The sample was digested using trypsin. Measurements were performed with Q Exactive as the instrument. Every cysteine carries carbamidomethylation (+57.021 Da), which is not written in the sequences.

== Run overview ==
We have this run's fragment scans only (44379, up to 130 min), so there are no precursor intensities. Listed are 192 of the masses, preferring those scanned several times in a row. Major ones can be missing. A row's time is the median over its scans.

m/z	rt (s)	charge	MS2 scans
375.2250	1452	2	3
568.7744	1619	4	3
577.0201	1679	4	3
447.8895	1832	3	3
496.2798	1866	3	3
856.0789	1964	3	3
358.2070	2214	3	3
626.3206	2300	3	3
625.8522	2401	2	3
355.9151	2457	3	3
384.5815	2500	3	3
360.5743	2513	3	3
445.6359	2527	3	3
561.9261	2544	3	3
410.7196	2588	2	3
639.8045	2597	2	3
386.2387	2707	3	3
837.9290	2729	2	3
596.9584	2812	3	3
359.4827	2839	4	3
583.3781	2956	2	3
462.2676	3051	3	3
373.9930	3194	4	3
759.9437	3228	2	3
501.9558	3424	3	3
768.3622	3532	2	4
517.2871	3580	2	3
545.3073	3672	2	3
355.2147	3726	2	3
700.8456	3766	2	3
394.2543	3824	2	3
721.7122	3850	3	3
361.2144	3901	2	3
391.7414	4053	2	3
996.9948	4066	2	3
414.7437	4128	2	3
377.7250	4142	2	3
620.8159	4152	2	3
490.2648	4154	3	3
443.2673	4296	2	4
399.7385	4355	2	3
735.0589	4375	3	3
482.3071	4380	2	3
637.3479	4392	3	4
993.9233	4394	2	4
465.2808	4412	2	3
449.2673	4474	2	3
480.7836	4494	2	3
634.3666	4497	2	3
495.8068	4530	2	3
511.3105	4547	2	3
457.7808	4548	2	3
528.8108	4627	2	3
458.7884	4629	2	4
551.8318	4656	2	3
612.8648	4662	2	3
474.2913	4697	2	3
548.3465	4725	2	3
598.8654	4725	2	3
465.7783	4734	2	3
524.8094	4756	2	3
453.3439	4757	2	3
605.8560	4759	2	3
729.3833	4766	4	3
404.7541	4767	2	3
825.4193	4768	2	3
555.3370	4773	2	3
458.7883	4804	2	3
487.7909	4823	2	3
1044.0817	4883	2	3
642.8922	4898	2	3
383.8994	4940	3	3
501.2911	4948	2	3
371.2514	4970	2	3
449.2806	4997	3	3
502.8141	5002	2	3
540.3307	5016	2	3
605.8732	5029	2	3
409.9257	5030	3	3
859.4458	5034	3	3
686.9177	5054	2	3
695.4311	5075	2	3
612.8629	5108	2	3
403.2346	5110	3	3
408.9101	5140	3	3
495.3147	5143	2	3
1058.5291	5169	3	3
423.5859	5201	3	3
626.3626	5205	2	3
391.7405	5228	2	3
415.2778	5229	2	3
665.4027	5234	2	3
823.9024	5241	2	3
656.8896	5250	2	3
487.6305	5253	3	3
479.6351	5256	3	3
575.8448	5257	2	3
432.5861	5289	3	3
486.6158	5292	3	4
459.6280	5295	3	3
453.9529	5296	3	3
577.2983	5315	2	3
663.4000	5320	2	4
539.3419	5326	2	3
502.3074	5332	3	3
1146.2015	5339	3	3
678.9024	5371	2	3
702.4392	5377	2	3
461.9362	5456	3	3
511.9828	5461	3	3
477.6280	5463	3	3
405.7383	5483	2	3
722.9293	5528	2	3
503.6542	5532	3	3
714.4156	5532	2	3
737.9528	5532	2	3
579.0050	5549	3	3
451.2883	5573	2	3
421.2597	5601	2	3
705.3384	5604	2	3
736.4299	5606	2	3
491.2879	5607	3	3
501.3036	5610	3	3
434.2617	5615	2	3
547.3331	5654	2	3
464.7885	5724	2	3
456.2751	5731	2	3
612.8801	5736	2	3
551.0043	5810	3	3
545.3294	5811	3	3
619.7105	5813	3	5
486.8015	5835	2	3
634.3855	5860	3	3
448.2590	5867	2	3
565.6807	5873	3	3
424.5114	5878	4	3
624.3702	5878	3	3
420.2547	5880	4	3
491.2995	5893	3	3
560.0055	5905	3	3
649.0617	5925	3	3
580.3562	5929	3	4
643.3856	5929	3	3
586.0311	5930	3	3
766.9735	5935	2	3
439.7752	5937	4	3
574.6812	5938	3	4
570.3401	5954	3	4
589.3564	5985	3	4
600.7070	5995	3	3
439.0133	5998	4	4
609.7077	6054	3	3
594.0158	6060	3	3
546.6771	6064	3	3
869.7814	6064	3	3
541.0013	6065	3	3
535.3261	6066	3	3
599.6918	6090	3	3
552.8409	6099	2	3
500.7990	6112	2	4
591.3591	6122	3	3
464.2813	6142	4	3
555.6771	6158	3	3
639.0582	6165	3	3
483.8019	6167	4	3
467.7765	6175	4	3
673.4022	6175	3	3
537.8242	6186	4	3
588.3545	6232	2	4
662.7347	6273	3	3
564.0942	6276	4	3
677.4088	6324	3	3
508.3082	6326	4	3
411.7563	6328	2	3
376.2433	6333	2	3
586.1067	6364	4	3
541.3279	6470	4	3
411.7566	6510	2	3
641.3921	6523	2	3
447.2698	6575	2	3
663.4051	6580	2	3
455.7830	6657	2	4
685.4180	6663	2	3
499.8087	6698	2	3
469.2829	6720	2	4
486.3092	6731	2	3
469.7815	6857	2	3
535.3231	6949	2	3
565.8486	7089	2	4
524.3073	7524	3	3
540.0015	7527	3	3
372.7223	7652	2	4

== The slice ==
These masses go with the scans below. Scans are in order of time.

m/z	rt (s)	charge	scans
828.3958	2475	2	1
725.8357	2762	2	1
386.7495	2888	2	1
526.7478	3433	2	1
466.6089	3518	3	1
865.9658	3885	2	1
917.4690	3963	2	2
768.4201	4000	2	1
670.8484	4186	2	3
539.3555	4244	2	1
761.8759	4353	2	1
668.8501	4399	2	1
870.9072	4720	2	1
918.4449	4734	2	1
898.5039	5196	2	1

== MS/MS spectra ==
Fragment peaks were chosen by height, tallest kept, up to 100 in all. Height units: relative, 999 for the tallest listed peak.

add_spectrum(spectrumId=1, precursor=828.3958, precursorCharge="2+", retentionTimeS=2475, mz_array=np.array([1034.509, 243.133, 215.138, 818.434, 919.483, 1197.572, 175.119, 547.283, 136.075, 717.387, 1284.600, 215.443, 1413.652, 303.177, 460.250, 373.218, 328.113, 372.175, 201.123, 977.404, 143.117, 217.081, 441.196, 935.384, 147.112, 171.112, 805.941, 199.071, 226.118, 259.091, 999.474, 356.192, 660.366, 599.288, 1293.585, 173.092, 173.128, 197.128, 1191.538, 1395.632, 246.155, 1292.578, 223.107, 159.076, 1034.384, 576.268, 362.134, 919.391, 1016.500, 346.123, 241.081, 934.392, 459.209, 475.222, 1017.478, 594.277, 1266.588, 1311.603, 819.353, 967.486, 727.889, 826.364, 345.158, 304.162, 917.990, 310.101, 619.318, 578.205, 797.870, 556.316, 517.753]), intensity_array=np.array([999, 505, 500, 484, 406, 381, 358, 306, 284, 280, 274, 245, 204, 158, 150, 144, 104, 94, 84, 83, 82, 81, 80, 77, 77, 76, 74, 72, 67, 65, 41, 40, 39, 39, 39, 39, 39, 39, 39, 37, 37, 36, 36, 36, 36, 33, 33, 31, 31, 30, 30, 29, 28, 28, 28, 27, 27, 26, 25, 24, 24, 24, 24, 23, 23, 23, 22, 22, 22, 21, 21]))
Interpretation: LEESYDTTGLSSPTR [0.99]
Marked peaks:
136.075,imm. Y
143.117,internal GL-CO
159.076,internal TG
171.112,internal GL
173.128,internal LS-CO
175.119,y1
199.071,internal ES-H2O
201.123,internal LS
215.138,a2
217.081,internal ES
241.081,internal EE-H2O
243.133,b2
259.091,internal EE
328.113,internal EES-H2O
346.123,internal EES
356.192,y3-NH3
372.175,b3
373.218,y3
441.196,b4-H2O
459.209,b4
460.250,y4
517.753,y10²⁺
547.283,y5
599.288,y11²⁺
660.366,y6
717.387,y7
818.434,y8
919.483,y9
1016.500,y10-H2O
1017.478,y10-NH3
1034.509,y10
1197.572,y11
1266.588,y12-H2O
1284.600,y12
1395.632,y13-H2O
1413.652,y13

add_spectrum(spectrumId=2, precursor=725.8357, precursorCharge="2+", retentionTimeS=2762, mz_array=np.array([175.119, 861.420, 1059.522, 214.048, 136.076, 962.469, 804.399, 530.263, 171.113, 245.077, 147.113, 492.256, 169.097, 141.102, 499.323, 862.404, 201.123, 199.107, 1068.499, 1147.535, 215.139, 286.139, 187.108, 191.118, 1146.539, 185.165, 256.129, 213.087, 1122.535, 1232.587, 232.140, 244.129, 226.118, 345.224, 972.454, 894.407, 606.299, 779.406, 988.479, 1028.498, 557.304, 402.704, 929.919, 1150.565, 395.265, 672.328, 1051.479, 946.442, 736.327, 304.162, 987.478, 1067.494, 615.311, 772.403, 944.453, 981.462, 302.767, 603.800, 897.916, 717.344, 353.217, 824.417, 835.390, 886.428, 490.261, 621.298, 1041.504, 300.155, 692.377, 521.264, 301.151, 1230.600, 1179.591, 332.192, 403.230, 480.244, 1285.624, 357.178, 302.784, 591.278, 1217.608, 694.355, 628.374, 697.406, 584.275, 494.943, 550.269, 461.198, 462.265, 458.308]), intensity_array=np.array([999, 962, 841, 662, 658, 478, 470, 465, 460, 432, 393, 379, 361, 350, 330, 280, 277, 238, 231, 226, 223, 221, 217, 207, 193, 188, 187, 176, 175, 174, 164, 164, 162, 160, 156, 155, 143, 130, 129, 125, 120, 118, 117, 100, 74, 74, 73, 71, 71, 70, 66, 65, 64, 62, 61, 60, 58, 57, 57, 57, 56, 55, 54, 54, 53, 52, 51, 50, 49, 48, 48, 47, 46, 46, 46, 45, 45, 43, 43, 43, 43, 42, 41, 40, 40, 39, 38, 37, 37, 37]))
Interpretation: EDFPTGPTNPYGR [0.99]
Marked peaks:
136.076,imm. Y
171.113,internal PT-CO
175.119,y1
199.107,internal PT
232.140,y2
245.077,b2
256.129,internal PTG
357.178,internal TGPT
402.704,y7²⁺
492.256,y4
521.264,y10-H2O²⁺
530.263,y10²⁺
603.800,y11²⁺
606.299,y5
804.399,y7
861.420,y8
944.453,y9-H2O
962.469,y9
1041.504,y10-H2O
1059.522,y10
Probably co-isolated: FAPASGQGYDKTDVDALM[Oxidation]DR (3+), giving y4 550.269, y5 621.298, y6 736.327, y9 1051.479

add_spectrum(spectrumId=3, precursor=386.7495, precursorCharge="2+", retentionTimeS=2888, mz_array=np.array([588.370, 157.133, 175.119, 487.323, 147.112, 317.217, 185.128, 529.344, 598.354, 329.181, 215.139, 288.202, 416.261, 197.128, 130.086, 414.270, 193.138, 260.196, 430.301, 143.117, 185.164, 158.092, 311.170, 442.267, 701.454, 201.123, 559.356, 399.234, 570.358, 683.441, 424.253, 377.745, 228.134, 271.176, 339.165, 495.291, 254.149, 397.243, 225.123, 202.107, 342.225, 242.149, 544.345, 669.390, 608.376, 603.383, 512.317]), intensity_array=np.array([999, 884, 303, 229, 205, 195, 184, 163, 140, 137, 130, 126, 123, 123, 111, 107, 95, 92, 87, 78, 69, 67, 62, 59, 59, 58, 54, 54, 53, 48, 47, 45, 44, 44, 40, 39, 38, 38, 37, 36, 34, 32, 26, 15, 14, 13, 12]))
Interpretation: AITGLGLK [0.98]
Marked peaks:
130.086,y1-NH3
147.112,y1
157.133,a2
185.128,b2
197.128,internal IT-H2O
215.139,internal IT
228.134,internal GLG
260.196,y2
317.217,y3
329.181,internal TGLG
342.225,y7-H2O²⁺
377.745,p-H2O²⁺
430.301,y4
487.323,y5
495.291,b6-H2O
570.358,y6-H2O
588.370,y6
608.376,b7-H2O
683.441,y7-H2O
701.454,y7

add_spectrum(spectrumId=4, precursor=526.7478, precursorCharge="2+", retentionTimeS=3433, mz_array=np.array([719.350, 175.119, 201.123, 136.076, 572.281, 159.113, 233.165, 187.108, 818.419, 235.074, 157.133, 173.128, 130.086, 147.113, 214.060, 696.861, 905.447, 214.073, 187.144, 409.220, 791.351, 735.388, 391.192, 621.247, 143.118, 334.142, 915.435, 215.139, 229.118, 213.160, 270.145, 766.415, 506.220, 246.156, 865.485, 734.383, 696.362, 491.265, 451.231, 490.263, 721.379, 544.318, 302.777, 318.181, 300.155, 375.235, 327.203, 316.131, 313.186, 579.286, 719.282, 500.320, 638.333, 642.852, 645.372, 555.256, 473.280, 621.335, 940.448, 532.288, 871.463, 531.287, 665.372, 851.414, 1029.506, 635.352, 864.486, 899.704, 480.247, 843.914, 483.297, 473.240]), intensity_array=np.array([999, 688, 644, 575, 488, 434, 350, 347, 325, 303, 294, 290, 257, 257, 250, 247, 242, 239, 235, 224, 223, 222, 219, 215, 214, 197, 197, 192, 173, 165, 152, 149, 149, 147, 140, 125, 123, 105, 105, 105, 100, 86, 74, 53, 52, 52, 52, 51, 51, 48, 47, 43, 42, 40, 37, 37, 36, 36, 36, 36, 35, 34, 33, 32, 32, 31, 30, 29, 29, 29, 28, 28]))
Interpretation: M[Oxidation]SVFYFSR [0.99]
Marked peaks:
136.076,imm. Y
175.119,y1
235.074,b2
270.145,b3-CH4SO
316.131,b3-H2O
334.142,b3
409.220,y3
555.256,y4-NH3
572.281,y4
719.350,y5
791.351,b6
818.419,y6
905.447,y7

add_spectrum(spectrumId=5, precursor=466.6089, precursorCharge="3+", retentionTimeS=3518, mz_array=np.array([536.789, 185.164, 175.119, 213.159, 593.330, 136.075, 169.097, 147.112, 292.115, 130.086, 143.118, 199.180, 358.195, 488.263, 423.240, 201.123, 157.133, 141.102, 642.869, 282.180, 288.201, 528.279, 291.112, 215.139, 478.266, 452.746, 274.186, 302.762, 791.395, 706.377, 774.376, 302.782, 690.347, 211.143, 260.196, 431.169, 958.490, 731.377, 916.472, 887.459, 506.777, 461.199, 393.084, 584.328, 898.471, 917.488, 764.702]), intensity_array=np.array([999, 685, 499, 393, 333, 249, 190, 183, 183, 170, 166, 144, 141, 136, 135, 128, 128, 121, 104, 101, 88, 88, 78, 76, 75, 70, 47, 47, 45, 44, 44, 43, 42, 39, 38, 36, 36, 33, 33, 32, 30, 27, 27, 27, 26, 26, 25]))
Interpretation: LVIPALTEETRR [0.99]
Marked peaks:
141.102,internal PA-CO
169.097,internal PA
175.119,y1
185.164,a2
211.143,internal IP
213.159,b2
215.139,internal LT
282.180,internal IPA
358.195,y9³⁺
452.746,y7²⁺
488.263,y8²⁺
528.279,y9-NH3²⁺
536.789,y9²⁺
584.328,y10-H2O²⁺
593.330,y10²⁺
642.869,y11²⁺
690.347,y5
774.376,y6-NH3
791.395,y6
887.459,y7-NH3
958.490,y8-NH3

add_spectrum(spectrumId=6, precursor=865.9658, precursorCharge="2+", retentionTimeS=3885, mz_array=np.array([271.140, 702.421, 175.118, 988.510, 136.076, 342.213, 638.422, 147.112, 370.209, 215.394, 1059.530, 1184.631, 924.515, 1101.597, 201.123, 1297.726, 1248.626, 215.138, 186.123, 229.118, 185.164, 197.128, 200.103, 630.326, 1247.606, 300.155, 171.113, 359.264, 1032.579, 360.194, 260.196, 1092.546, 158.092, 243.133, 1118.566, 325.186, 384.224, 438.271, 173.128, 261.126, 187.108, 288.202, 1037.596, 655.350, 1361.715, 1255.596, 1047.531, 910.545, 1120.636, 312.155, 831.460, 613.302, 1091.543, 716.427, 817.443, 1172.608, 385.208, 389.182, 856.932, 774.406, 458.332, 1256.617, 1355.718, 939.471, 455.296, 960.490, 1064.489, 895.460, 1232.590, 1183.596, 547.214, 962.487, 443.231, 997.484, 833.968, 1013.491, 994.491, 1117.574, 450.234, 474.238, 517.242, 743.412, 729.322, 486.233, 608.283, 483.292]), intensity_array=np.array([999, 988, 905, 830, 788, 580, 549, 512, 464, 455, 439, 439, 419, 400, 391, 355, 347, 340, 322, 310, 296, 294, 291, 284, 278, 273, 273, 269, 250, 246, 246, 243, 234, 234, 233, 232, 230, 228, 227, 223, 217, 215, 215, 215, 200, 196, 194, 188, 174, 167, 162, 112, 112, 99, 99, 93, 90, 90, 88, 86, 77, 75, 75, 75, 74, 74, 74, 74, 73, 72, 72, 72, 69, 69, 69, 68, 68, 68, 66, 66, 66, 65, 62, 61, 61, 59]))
Interpretation: VGNVIM[Oxidation]IGNDPM[Oxidation]VVIK [0.99]
Marked peaks:
147.112,y1
260.196,y2
271.140,b3
342.213,a4
359.264,y3
360.194,internal VIM[Oxidation]
370.209,b4
384.224,internal GNVI
443.231,internal PM[Oxidation]VV
455.296,a5
458.332,y4
474.238,internal NVIM[Oxidation]
483.292,b5
613.302,b6-NH3
630.326,b6
638.422,y6-CH4SO
702.421,y6
743.412,b7
817.443,y7
924.515,y9-CH4SO
988.510,y9
1037.596,y10-CH4SO
1101.597,y10
1184.631,y11-CH4SO
1248.626,y11
1361.715,y12

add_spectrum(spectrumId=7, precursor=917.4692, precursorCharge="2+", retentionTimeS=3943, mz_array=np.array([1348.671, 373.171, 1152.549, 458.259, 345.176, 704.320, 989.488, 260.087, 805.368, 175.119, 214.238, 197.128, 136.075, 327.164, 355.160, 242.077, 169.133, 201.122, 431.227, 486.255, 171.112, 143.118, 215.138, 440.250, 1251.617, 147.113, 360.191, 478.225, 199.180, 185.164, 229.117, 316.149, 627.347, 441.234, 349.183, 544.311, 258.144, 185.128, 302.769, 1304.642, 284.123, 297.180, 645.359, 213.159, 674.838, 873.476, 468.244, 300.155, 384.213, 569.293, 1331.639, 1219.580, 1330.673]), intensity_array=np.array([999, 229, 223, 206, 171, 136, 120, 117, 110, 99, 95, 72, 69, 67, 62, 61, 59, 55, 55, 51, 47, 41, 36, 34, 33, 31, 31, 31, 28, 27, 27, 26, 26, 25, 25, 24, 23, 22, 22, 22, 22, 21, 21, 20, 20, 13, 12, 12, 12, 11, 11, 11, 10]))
Interpretation: IDSGIPVYALTPEESSR [0.99]
Marked peaks:
136.075,imm. Y
143.118,internal GI-CO
169.133,internal PV-CO
171.112,internal GI
175.119,y1
185.128,internal AL
197.128,internal PV
201.122,a2
215.138,internal LT
229.117,b2
242.077,internal DSG-H2O
258.144,internal SGI
260.087,internal DSG
316.149,b3
345.176,a4
349.183,y3
355.160,b4-H2O
360.191,internal PVY
373.171,b4
431.227,internal PVYA
441.234,internal LTPE
458.259,a5
468.244,b5-H2O
478.225,y4
486.255,b5
544.311,internal PVYAL
645.359,internal PVYALT
674.838,y12²⁺
704.320,y6
805.368,y7
989.488,y9
1152.549,y10
1251.617,y11
1331.639,y12-NH3
1348.671,y12

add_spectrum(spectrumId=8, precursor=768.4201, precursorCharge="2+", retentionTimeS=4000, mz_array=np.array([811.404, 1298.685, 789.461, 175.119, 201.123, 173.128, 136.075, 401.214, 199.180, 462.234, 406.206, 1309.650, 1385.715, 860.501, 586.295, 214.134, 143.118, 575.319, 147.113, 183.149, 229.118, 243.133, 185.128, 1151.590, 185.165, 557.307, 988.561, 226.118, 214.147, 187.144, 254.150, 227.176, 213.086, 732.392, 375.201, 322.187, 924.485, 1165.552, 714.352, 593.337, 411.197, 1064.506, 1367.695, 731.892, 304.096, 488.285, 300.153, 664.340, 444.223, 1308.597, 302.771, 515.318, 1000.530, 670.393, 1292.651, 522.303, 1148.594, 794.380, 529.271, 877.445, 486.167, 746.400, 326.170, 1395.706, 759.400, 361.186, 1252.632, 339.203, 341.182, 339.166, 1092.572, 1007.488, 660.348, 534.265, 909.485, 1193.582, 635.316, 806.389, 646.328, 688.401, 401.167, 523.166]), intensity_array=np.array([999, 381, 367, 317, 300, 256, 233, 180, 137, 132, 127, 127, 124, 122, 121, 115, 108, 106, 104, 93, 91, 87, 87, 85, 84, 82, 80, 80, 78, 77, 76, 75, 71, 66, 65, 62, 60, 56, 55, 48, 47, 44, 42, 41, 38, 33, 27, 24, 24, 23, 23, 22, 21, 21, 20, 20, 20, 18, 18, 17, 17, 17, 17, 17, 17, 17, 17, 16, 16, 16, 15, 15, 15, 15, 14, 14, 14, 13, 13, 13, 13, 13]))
Interpretation: LLGTM[Dioxidation]QAPVATFVR [0.90]
Marked peaks:
175.119,y1
199.180,a2
227.176,b2
339.203,internal APVA
522.303,y4
593.337,y5
646.328,y12-H2O²⁺
759.400,p-H2O²⁺
789.461,y7
860.501,y8
988.561,y9
1151.590,y10
1252.632,y11
1309.650,y12

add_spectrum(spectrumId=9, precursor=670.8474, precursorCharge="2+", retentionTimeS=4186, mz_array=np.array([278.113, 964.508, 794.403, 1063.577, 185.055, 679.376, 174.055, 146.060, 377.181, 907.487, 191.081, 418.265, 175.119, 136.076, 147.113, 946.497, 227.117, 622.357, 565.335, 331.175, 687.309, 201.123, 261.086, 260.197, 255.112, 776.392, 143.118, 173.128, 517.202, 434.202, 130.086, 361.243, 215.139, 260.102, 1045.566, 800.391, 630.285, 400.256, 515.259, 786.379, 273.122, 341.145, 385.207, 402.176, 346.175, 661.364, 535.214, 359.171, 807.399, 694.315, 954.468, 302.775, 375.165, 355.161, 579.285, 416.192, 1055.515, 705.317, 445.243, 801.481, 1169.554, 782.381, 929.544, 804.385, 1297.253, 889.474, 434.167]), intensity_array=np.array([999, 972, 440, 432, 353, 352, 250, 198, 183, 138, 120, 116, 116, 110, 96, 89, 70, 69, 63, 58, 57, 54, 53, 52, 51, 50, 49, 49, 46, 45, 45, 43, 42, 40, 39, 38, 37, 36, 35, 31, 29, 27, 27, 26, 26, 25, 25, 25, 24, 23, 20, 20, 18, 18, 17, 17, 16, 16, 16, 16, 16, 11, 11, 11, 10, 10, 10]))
Interpretation: SW[Trp->Kynurenin]VGLDGGFGTIK [0.90]
Marked peaks:
130.086,y1-NH3
147.113,y1
215.139,internal TI
260.102,b2-H2O
260.197,y2
278.113,b2
359.171,b3-H2O
361.243,y3
377.181,b3
385.207,internal VGLD
400.256,y4-H2O
416.192,b4-H2O
418.265,y4
434.202,b4
445.243,y9-H2O²⁺
565.335,y5
622.357,y6
661.364,y7-H2O
679.376,y7
776.392,y8-H2O
794.403,y8
889.474,y9-H2O
907.487,y9
946.497,y10-H2O
964.508,y10
1045.566,y11-H2O
1063.577,y11

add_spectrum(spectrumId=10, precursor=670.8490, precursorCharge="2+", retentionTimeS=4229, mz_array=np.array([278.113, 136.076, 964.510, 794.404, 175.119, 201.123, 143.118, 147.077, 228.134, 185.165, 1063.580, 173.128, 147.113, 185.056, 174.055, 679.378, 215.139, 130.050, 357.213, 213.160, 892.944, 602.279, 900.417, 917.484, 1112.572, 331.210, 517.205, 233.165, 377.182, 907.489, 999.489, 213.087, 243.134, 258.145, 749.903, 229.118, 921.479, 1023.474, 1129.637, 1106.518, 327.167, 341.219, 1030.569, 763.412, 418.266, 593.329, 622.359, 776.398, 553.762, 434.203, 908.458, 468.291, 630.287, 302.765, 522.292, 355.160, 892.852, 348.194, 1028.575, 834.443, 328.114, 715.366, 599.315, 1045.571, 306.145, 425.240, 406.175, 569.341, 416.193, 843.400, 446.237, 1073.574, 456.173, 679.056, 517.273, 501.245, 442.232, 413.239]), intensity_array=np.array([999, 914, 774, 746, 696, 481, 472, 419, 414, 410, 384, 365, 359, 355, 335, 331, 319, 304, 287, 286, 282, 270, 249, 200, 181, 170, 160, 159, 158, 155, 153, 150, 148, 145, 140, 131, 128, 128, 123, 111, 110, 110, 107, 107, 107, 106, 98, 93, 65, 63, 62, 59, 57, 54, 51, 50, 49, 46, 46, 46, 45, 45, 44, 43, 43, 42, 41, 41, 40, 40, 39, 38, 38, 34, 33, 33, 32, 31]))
Same precursor as scan 9. The peaks in common include that scan's y1, y4, y6, y7, y8, y9, y10 and y11.
Interpretation: SW[Trp->Kynurenin]VGLDGGFGTIK [0.90]
Marked peaks:
147.113,y1
278.113,b2
306.145,internal FGT
377.182,b3
416.193,b4-H2O
418.266,y4
434.203,b4
622.359,y6
679.378,y7
776.398,y8-H2O
794.404,y8
907.489,y9
964.510,y10
1045.571,y11-H2O
1063.580,y11

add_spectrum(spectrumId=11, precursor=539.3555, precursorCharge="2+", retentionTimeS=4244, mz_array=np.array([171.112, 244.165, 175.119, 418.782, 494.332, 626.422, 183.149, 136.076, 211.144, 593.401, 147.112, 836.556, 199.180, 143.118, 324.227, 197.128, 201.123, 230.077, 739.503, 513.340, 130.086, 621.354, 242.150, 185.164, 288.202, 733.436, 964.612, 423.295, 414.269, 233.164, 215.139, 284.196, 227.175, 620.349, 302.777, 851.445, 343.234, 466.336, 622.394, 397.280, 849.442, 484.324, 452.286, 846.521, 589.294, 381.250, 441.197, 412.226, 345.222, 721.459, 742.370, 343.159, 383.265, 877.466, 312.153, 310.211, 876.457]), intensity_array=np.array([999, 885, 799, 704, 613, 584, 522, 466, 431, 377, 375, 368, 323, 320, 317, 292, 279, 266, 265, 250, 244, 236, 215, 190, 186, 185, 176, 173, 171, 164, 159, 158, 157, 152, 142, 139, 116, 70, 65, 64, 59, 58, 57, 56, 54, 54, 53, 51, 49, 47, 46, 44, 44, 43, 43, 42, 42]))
Interpretation: LGAPLLVAVPK [0.99]
Marked peaks:
130.086,y1-NH3
143.118,a2
147.112,y1
171.112,b2
183.149,internal PL-CO
197.128,internal VP
199.180,internal LL-CO
211.144,internal PL
227.175,internal LL
242.150,b3
244.165,y2
284.196,internal LVA
324.227,internal PLL
343.234,y3
383.265,internal LVAV
397.280,internal LLVA
414.269,y4
418.782,y8²⁺
423.295,internal PLLV
452.286,b5
494.332,internal PLLVA
513.340,y5
593.401,internal PLLVAV
626.422,y6
739.503,y7
836.556,y8
964.612,y10

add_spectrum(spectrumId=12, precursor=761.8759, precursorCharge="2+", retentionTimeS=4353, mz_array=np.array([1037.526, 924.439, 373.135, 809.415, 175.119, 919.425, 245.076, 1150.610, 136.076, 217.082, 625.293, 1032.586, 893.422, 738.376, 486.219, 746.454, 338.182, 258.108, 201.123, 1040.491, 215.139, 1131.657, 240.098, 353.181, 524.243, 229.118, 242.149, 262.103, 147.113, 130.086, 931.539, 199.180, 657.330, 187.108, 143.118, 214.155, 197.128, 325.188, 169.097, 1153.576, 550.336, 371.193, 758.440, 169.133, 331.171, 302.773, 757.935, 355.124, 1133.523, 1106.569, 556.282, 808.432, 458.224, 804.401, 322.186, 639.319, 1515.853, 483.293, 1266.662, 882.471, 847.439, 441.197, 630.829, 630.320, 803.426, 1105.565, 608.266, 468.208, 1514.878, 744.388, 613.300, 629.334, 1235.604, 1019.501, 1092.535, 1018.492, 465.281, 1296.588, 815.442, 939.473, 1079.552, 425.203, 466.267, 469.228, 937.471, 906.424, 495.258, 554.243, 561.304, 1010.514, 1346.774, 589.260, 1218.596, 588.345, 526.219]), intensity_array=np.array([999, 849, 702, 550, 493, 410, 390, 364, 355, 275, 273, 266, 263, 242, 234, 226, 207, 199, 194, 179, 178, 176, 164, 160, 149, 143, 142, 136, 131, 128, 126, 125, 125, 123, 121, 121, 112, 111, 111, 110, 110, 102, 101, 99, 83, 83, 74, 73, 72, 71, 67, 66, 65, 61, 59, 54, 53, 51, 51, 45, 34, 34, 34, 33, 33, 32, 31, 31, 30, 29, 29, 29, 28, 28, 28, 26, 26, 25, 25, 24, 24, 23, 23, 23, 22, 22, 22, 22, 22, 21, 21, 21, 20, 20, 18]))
Interpretation: DEQIIDAITGEYR [0.99]
Marked peaks:
136.076,imm. Y
175.119,y1
197.128,internal IT-H2O
201.123,internal ID-CO
214.155,internal QI-CO
215.139,internal IT
217.082,a2
229.118,internal ID
240.098,internal EQ-H2O
242.149,internal QI
245.076,b2
258.108,internal EQ
338.182,y2
353.181,internal EQI-H2O
355.124,b3-H2O
371.193,internal EQI
373.135,b3
458.224,a4
468.208,b4-H2O
486.219,b4
524.243,y4
608.266,y5-NH3
625.293,y5
630.829,y11-H2O²⁺
738.376,y6
809.415,y7
906.424,y8-H2O
924.439,y8
1037.526,y9
1150.610,y10

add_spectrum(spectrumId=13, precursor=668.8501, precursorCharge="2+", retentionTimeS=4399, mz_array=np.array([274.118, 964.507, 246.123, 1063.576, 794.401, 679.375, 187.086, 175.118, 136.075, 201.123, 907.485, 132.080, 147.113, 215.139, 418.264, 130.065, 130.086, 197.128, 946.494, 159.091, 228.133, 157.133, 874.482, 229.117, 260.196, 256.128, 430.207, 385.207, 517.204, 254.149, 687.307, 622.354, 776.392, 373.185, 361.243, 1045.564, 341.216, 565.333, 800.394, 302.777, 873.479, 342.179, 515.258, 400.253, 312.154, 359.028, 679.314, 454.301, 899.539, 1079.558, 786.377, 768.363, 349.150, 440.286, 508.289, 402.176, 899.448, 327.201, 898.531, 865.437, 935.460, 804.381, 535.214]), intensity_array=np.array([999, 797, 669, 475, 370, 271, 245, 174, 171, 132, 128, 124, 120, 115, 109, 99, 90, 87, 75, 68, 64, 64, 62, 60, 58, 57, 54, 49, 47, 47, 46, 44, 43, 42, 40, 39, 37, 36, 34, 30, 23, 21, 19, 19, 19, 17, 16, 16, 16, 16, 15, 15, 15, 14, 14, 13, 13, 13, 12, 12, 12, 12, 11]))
Relative to scan 9, the neutral mass is about 3.99 Da lighter. Recurring here: scan 9's y4, y5, y6, y7, y8, y9, y10 and y11. Shifted by that mass: scan 9's b2 to 274.118, b3 to 373.185, b4 to 430.207.
Interpretation: SWVGLDGGFGTIK [0.99]
Marked peaks:
130.086,y1-NH3
147.113,y1
159.091,imm. W
197.128,internal TI-H2O
201.123,internal LD-CO
215.139,internal TI
229.117,internal LD
246.123,a2
260.196,y2
274.118,b2
361.243,y3
373.185,b3
385.207,internal VGLD
400.253,y4-H2O
418.264,y4
430.207,b4
565.333,y5
622.354,y6
679.375,y7
776.392,y8-H2O
794.401,y8
907.485,y9
946.494,y10-H2O
964.507,y10
1045.564,y11-H2O
1063.576,y11

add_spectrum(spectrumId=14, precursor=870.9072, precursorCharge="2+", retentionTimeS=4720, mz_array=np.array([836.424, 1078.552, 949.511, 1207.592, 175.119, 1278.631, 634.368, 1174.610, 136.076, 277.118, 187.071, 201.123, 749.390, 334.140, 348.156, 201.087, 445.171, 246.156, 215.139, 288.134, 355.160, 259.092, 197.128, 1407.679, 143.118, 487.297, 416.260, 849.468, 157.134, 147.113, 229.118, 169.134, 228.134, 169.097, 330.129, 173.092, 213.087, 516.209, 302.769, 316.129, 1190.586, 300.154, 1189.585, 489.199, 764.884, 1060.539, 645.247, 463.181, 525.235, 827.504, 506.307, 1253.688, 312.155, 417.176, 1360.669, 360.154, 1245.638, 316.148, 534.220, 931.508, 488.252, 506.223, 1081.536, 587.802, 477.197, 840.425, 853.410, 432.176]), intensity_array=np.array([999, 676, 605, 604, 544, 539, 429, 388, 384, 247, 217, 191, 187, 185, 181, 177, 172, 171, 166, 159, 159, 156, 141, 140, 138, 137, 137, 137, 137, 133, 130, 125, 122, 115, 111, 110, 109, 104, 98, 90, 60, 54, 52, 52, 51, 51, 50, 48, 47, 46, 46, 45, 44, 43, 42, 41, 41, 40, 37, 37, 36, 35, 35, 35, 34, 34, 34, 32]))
Interpretation: EGFEAEEISDFAGLAR [0.99]
Marked peaks:
173.092,internal EA-CO
175.119,y1
187.071,b2
201.087,internal EA
201.123,internal IS
246.156,y2
259.092,internal EE
277.118,internal FE
316.129,b3-H2O
316.148,internal ISD
330.129,internal EAE
334.140,b3
348.156,internal FEA
416.260,y4
445.171,b4-H2O
463.181,b4
477.197,internal FEAE
487.297,y5
506.223,a5
516.209,b5-H2O
534.220,b5
634.368,y6
645.247,b6-H2O
749.390,y7
836.424,y8
931.508,y9-H2O
949.511,y9
1060.539,y10-H2O
1078.552,y10
1189.585,y11-H2O
1190.586,y11-H2O+i
1207.592,y11
1278.631,y12
1407.679,y13

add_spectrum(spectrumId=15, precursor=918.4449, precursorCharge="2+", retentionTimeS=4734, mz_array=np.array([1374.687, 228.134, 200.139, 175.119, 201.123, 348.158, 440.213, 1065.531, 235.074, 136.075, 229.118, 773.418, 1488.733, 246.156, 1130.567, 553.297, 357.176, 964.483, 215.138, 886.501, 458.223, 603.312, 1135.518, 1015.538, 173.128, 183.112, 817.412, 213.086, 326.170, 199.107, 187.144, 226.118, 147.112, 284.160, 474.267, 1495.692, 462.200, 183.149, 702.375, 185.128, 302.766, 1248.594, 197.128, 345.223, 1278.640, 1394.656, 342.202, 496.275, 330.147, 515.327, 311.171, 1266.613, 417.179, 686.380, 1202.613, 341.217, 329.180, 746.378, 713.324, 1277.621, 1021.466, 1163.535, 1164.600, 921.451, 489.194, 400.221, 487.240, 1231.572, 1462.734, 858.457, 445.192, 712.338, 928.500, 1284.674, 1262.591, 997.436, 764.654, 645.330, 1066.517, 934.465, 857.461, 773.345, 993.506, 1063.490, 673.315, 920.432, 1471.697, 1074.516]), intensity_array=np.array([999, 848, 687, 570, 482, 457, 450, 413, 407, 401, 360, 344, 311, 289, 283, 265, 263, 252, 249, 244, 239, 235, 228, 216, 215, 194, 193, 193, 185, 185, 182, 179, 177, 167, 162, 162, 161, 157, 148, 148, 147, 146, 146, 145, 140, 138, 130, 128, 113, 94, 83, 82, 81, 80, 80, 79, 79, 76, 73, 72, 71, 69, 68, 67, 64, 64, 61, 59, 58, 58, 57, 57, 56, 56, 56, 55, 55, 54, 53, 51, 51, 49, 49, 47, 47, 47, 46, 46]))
Interpretation: M[Oxidation]SINPFDEIAVEEAVR [0.99]
Marked peaks:
175.119,y1
235.074,b2
284.160,b3-CH4SO
330.147,b3-H2O
345.223,y3
348.158,b3
462.200,b4
474.267,y4
489.194,internal PFDE
603.312,y5
673.315,internal PFDEIA
702.375,y6
773.418,y7
886.501,y8
1015.538,y9
1130.567,y10
1277.621,y11
1374.687,y12
1471.697,y13-NH3
1488.733,y13

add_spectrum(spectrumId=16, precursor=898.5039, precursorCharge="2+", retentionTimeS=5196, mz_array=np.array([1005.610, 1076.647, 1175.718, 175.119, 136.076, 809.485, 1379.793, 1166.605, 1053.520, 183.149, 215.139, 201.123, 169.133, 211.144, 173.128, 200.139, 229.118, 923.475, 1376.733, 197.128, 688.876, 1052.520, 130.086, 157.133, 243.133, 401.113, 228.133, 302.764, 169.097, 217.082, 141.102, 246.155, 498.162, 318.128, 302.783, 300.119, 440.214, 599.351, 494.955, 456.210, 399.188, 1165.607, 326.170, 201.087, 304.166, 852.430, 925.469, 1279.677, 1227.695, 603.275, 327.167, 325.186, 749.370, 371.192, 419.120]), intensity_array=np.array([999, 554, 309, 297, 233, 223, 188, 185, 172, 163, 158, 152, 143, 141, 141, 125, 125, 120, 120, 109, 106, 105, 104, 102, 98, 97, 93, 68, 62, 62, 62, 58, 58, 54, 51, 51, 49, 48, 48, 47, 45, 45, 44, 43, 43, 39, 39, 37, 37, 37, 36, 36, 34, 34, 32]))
Interpretation: TDTVGFVAPVPIPEVVR [0.99]
Marked peaks:
141.102,internal AP-CO
169.097,internal AP
169.133,internal PV-CO
173.128,internal TV-CO
175.119,y1
183.149,internal PI-CO
197.128,internal PV
201.123,internal TV
211.144,internal PI
217.082,b2
229.118,internal EV
300.119,b3-H2O
304.166,internal VGF
318.128,b3
326.170,internal PEV
399.188,b4-H2O
456.210,b5-H2O
599.351,y5
603.275,b6-H2O
809.485,y7
1005.610,y9
1076.647,y10
1175.718,y11
1379.793,y13

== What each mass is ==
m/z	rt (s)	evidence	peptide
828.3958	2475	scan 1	LEESYDTTGLSSPTR
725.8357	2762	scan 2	EDFPTGPTNPYGR
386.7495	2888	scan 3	AITGLGLK
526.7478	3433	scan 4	M[Oxidation]SVFYFSR
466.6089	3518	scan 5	LVIPALTEETRR
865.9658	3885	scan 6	VGNVIM[Oxidation]IGNDPM[Oxidation]VVIK
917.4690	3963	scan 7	IDSGIPVYALTPEESSR
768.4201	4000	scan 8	LLGTM[Dioxidation]QAPVATFVR
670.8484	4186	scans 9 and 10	SW[Trp->Kynurenin]VGLDGGFGTIK
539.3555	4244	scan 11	LGAPLLVAVPK
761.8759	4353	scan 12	DEQIIDAITGEYR
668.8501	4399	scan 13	SWVGLDGGFGTIK
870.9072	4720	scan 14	EGFEAEEISDFAGLAR
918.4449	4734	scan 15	M[Oxidation]SINPFDEIAVEEAVR
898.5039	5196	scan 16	TDTVGFVAPVPIPEVVR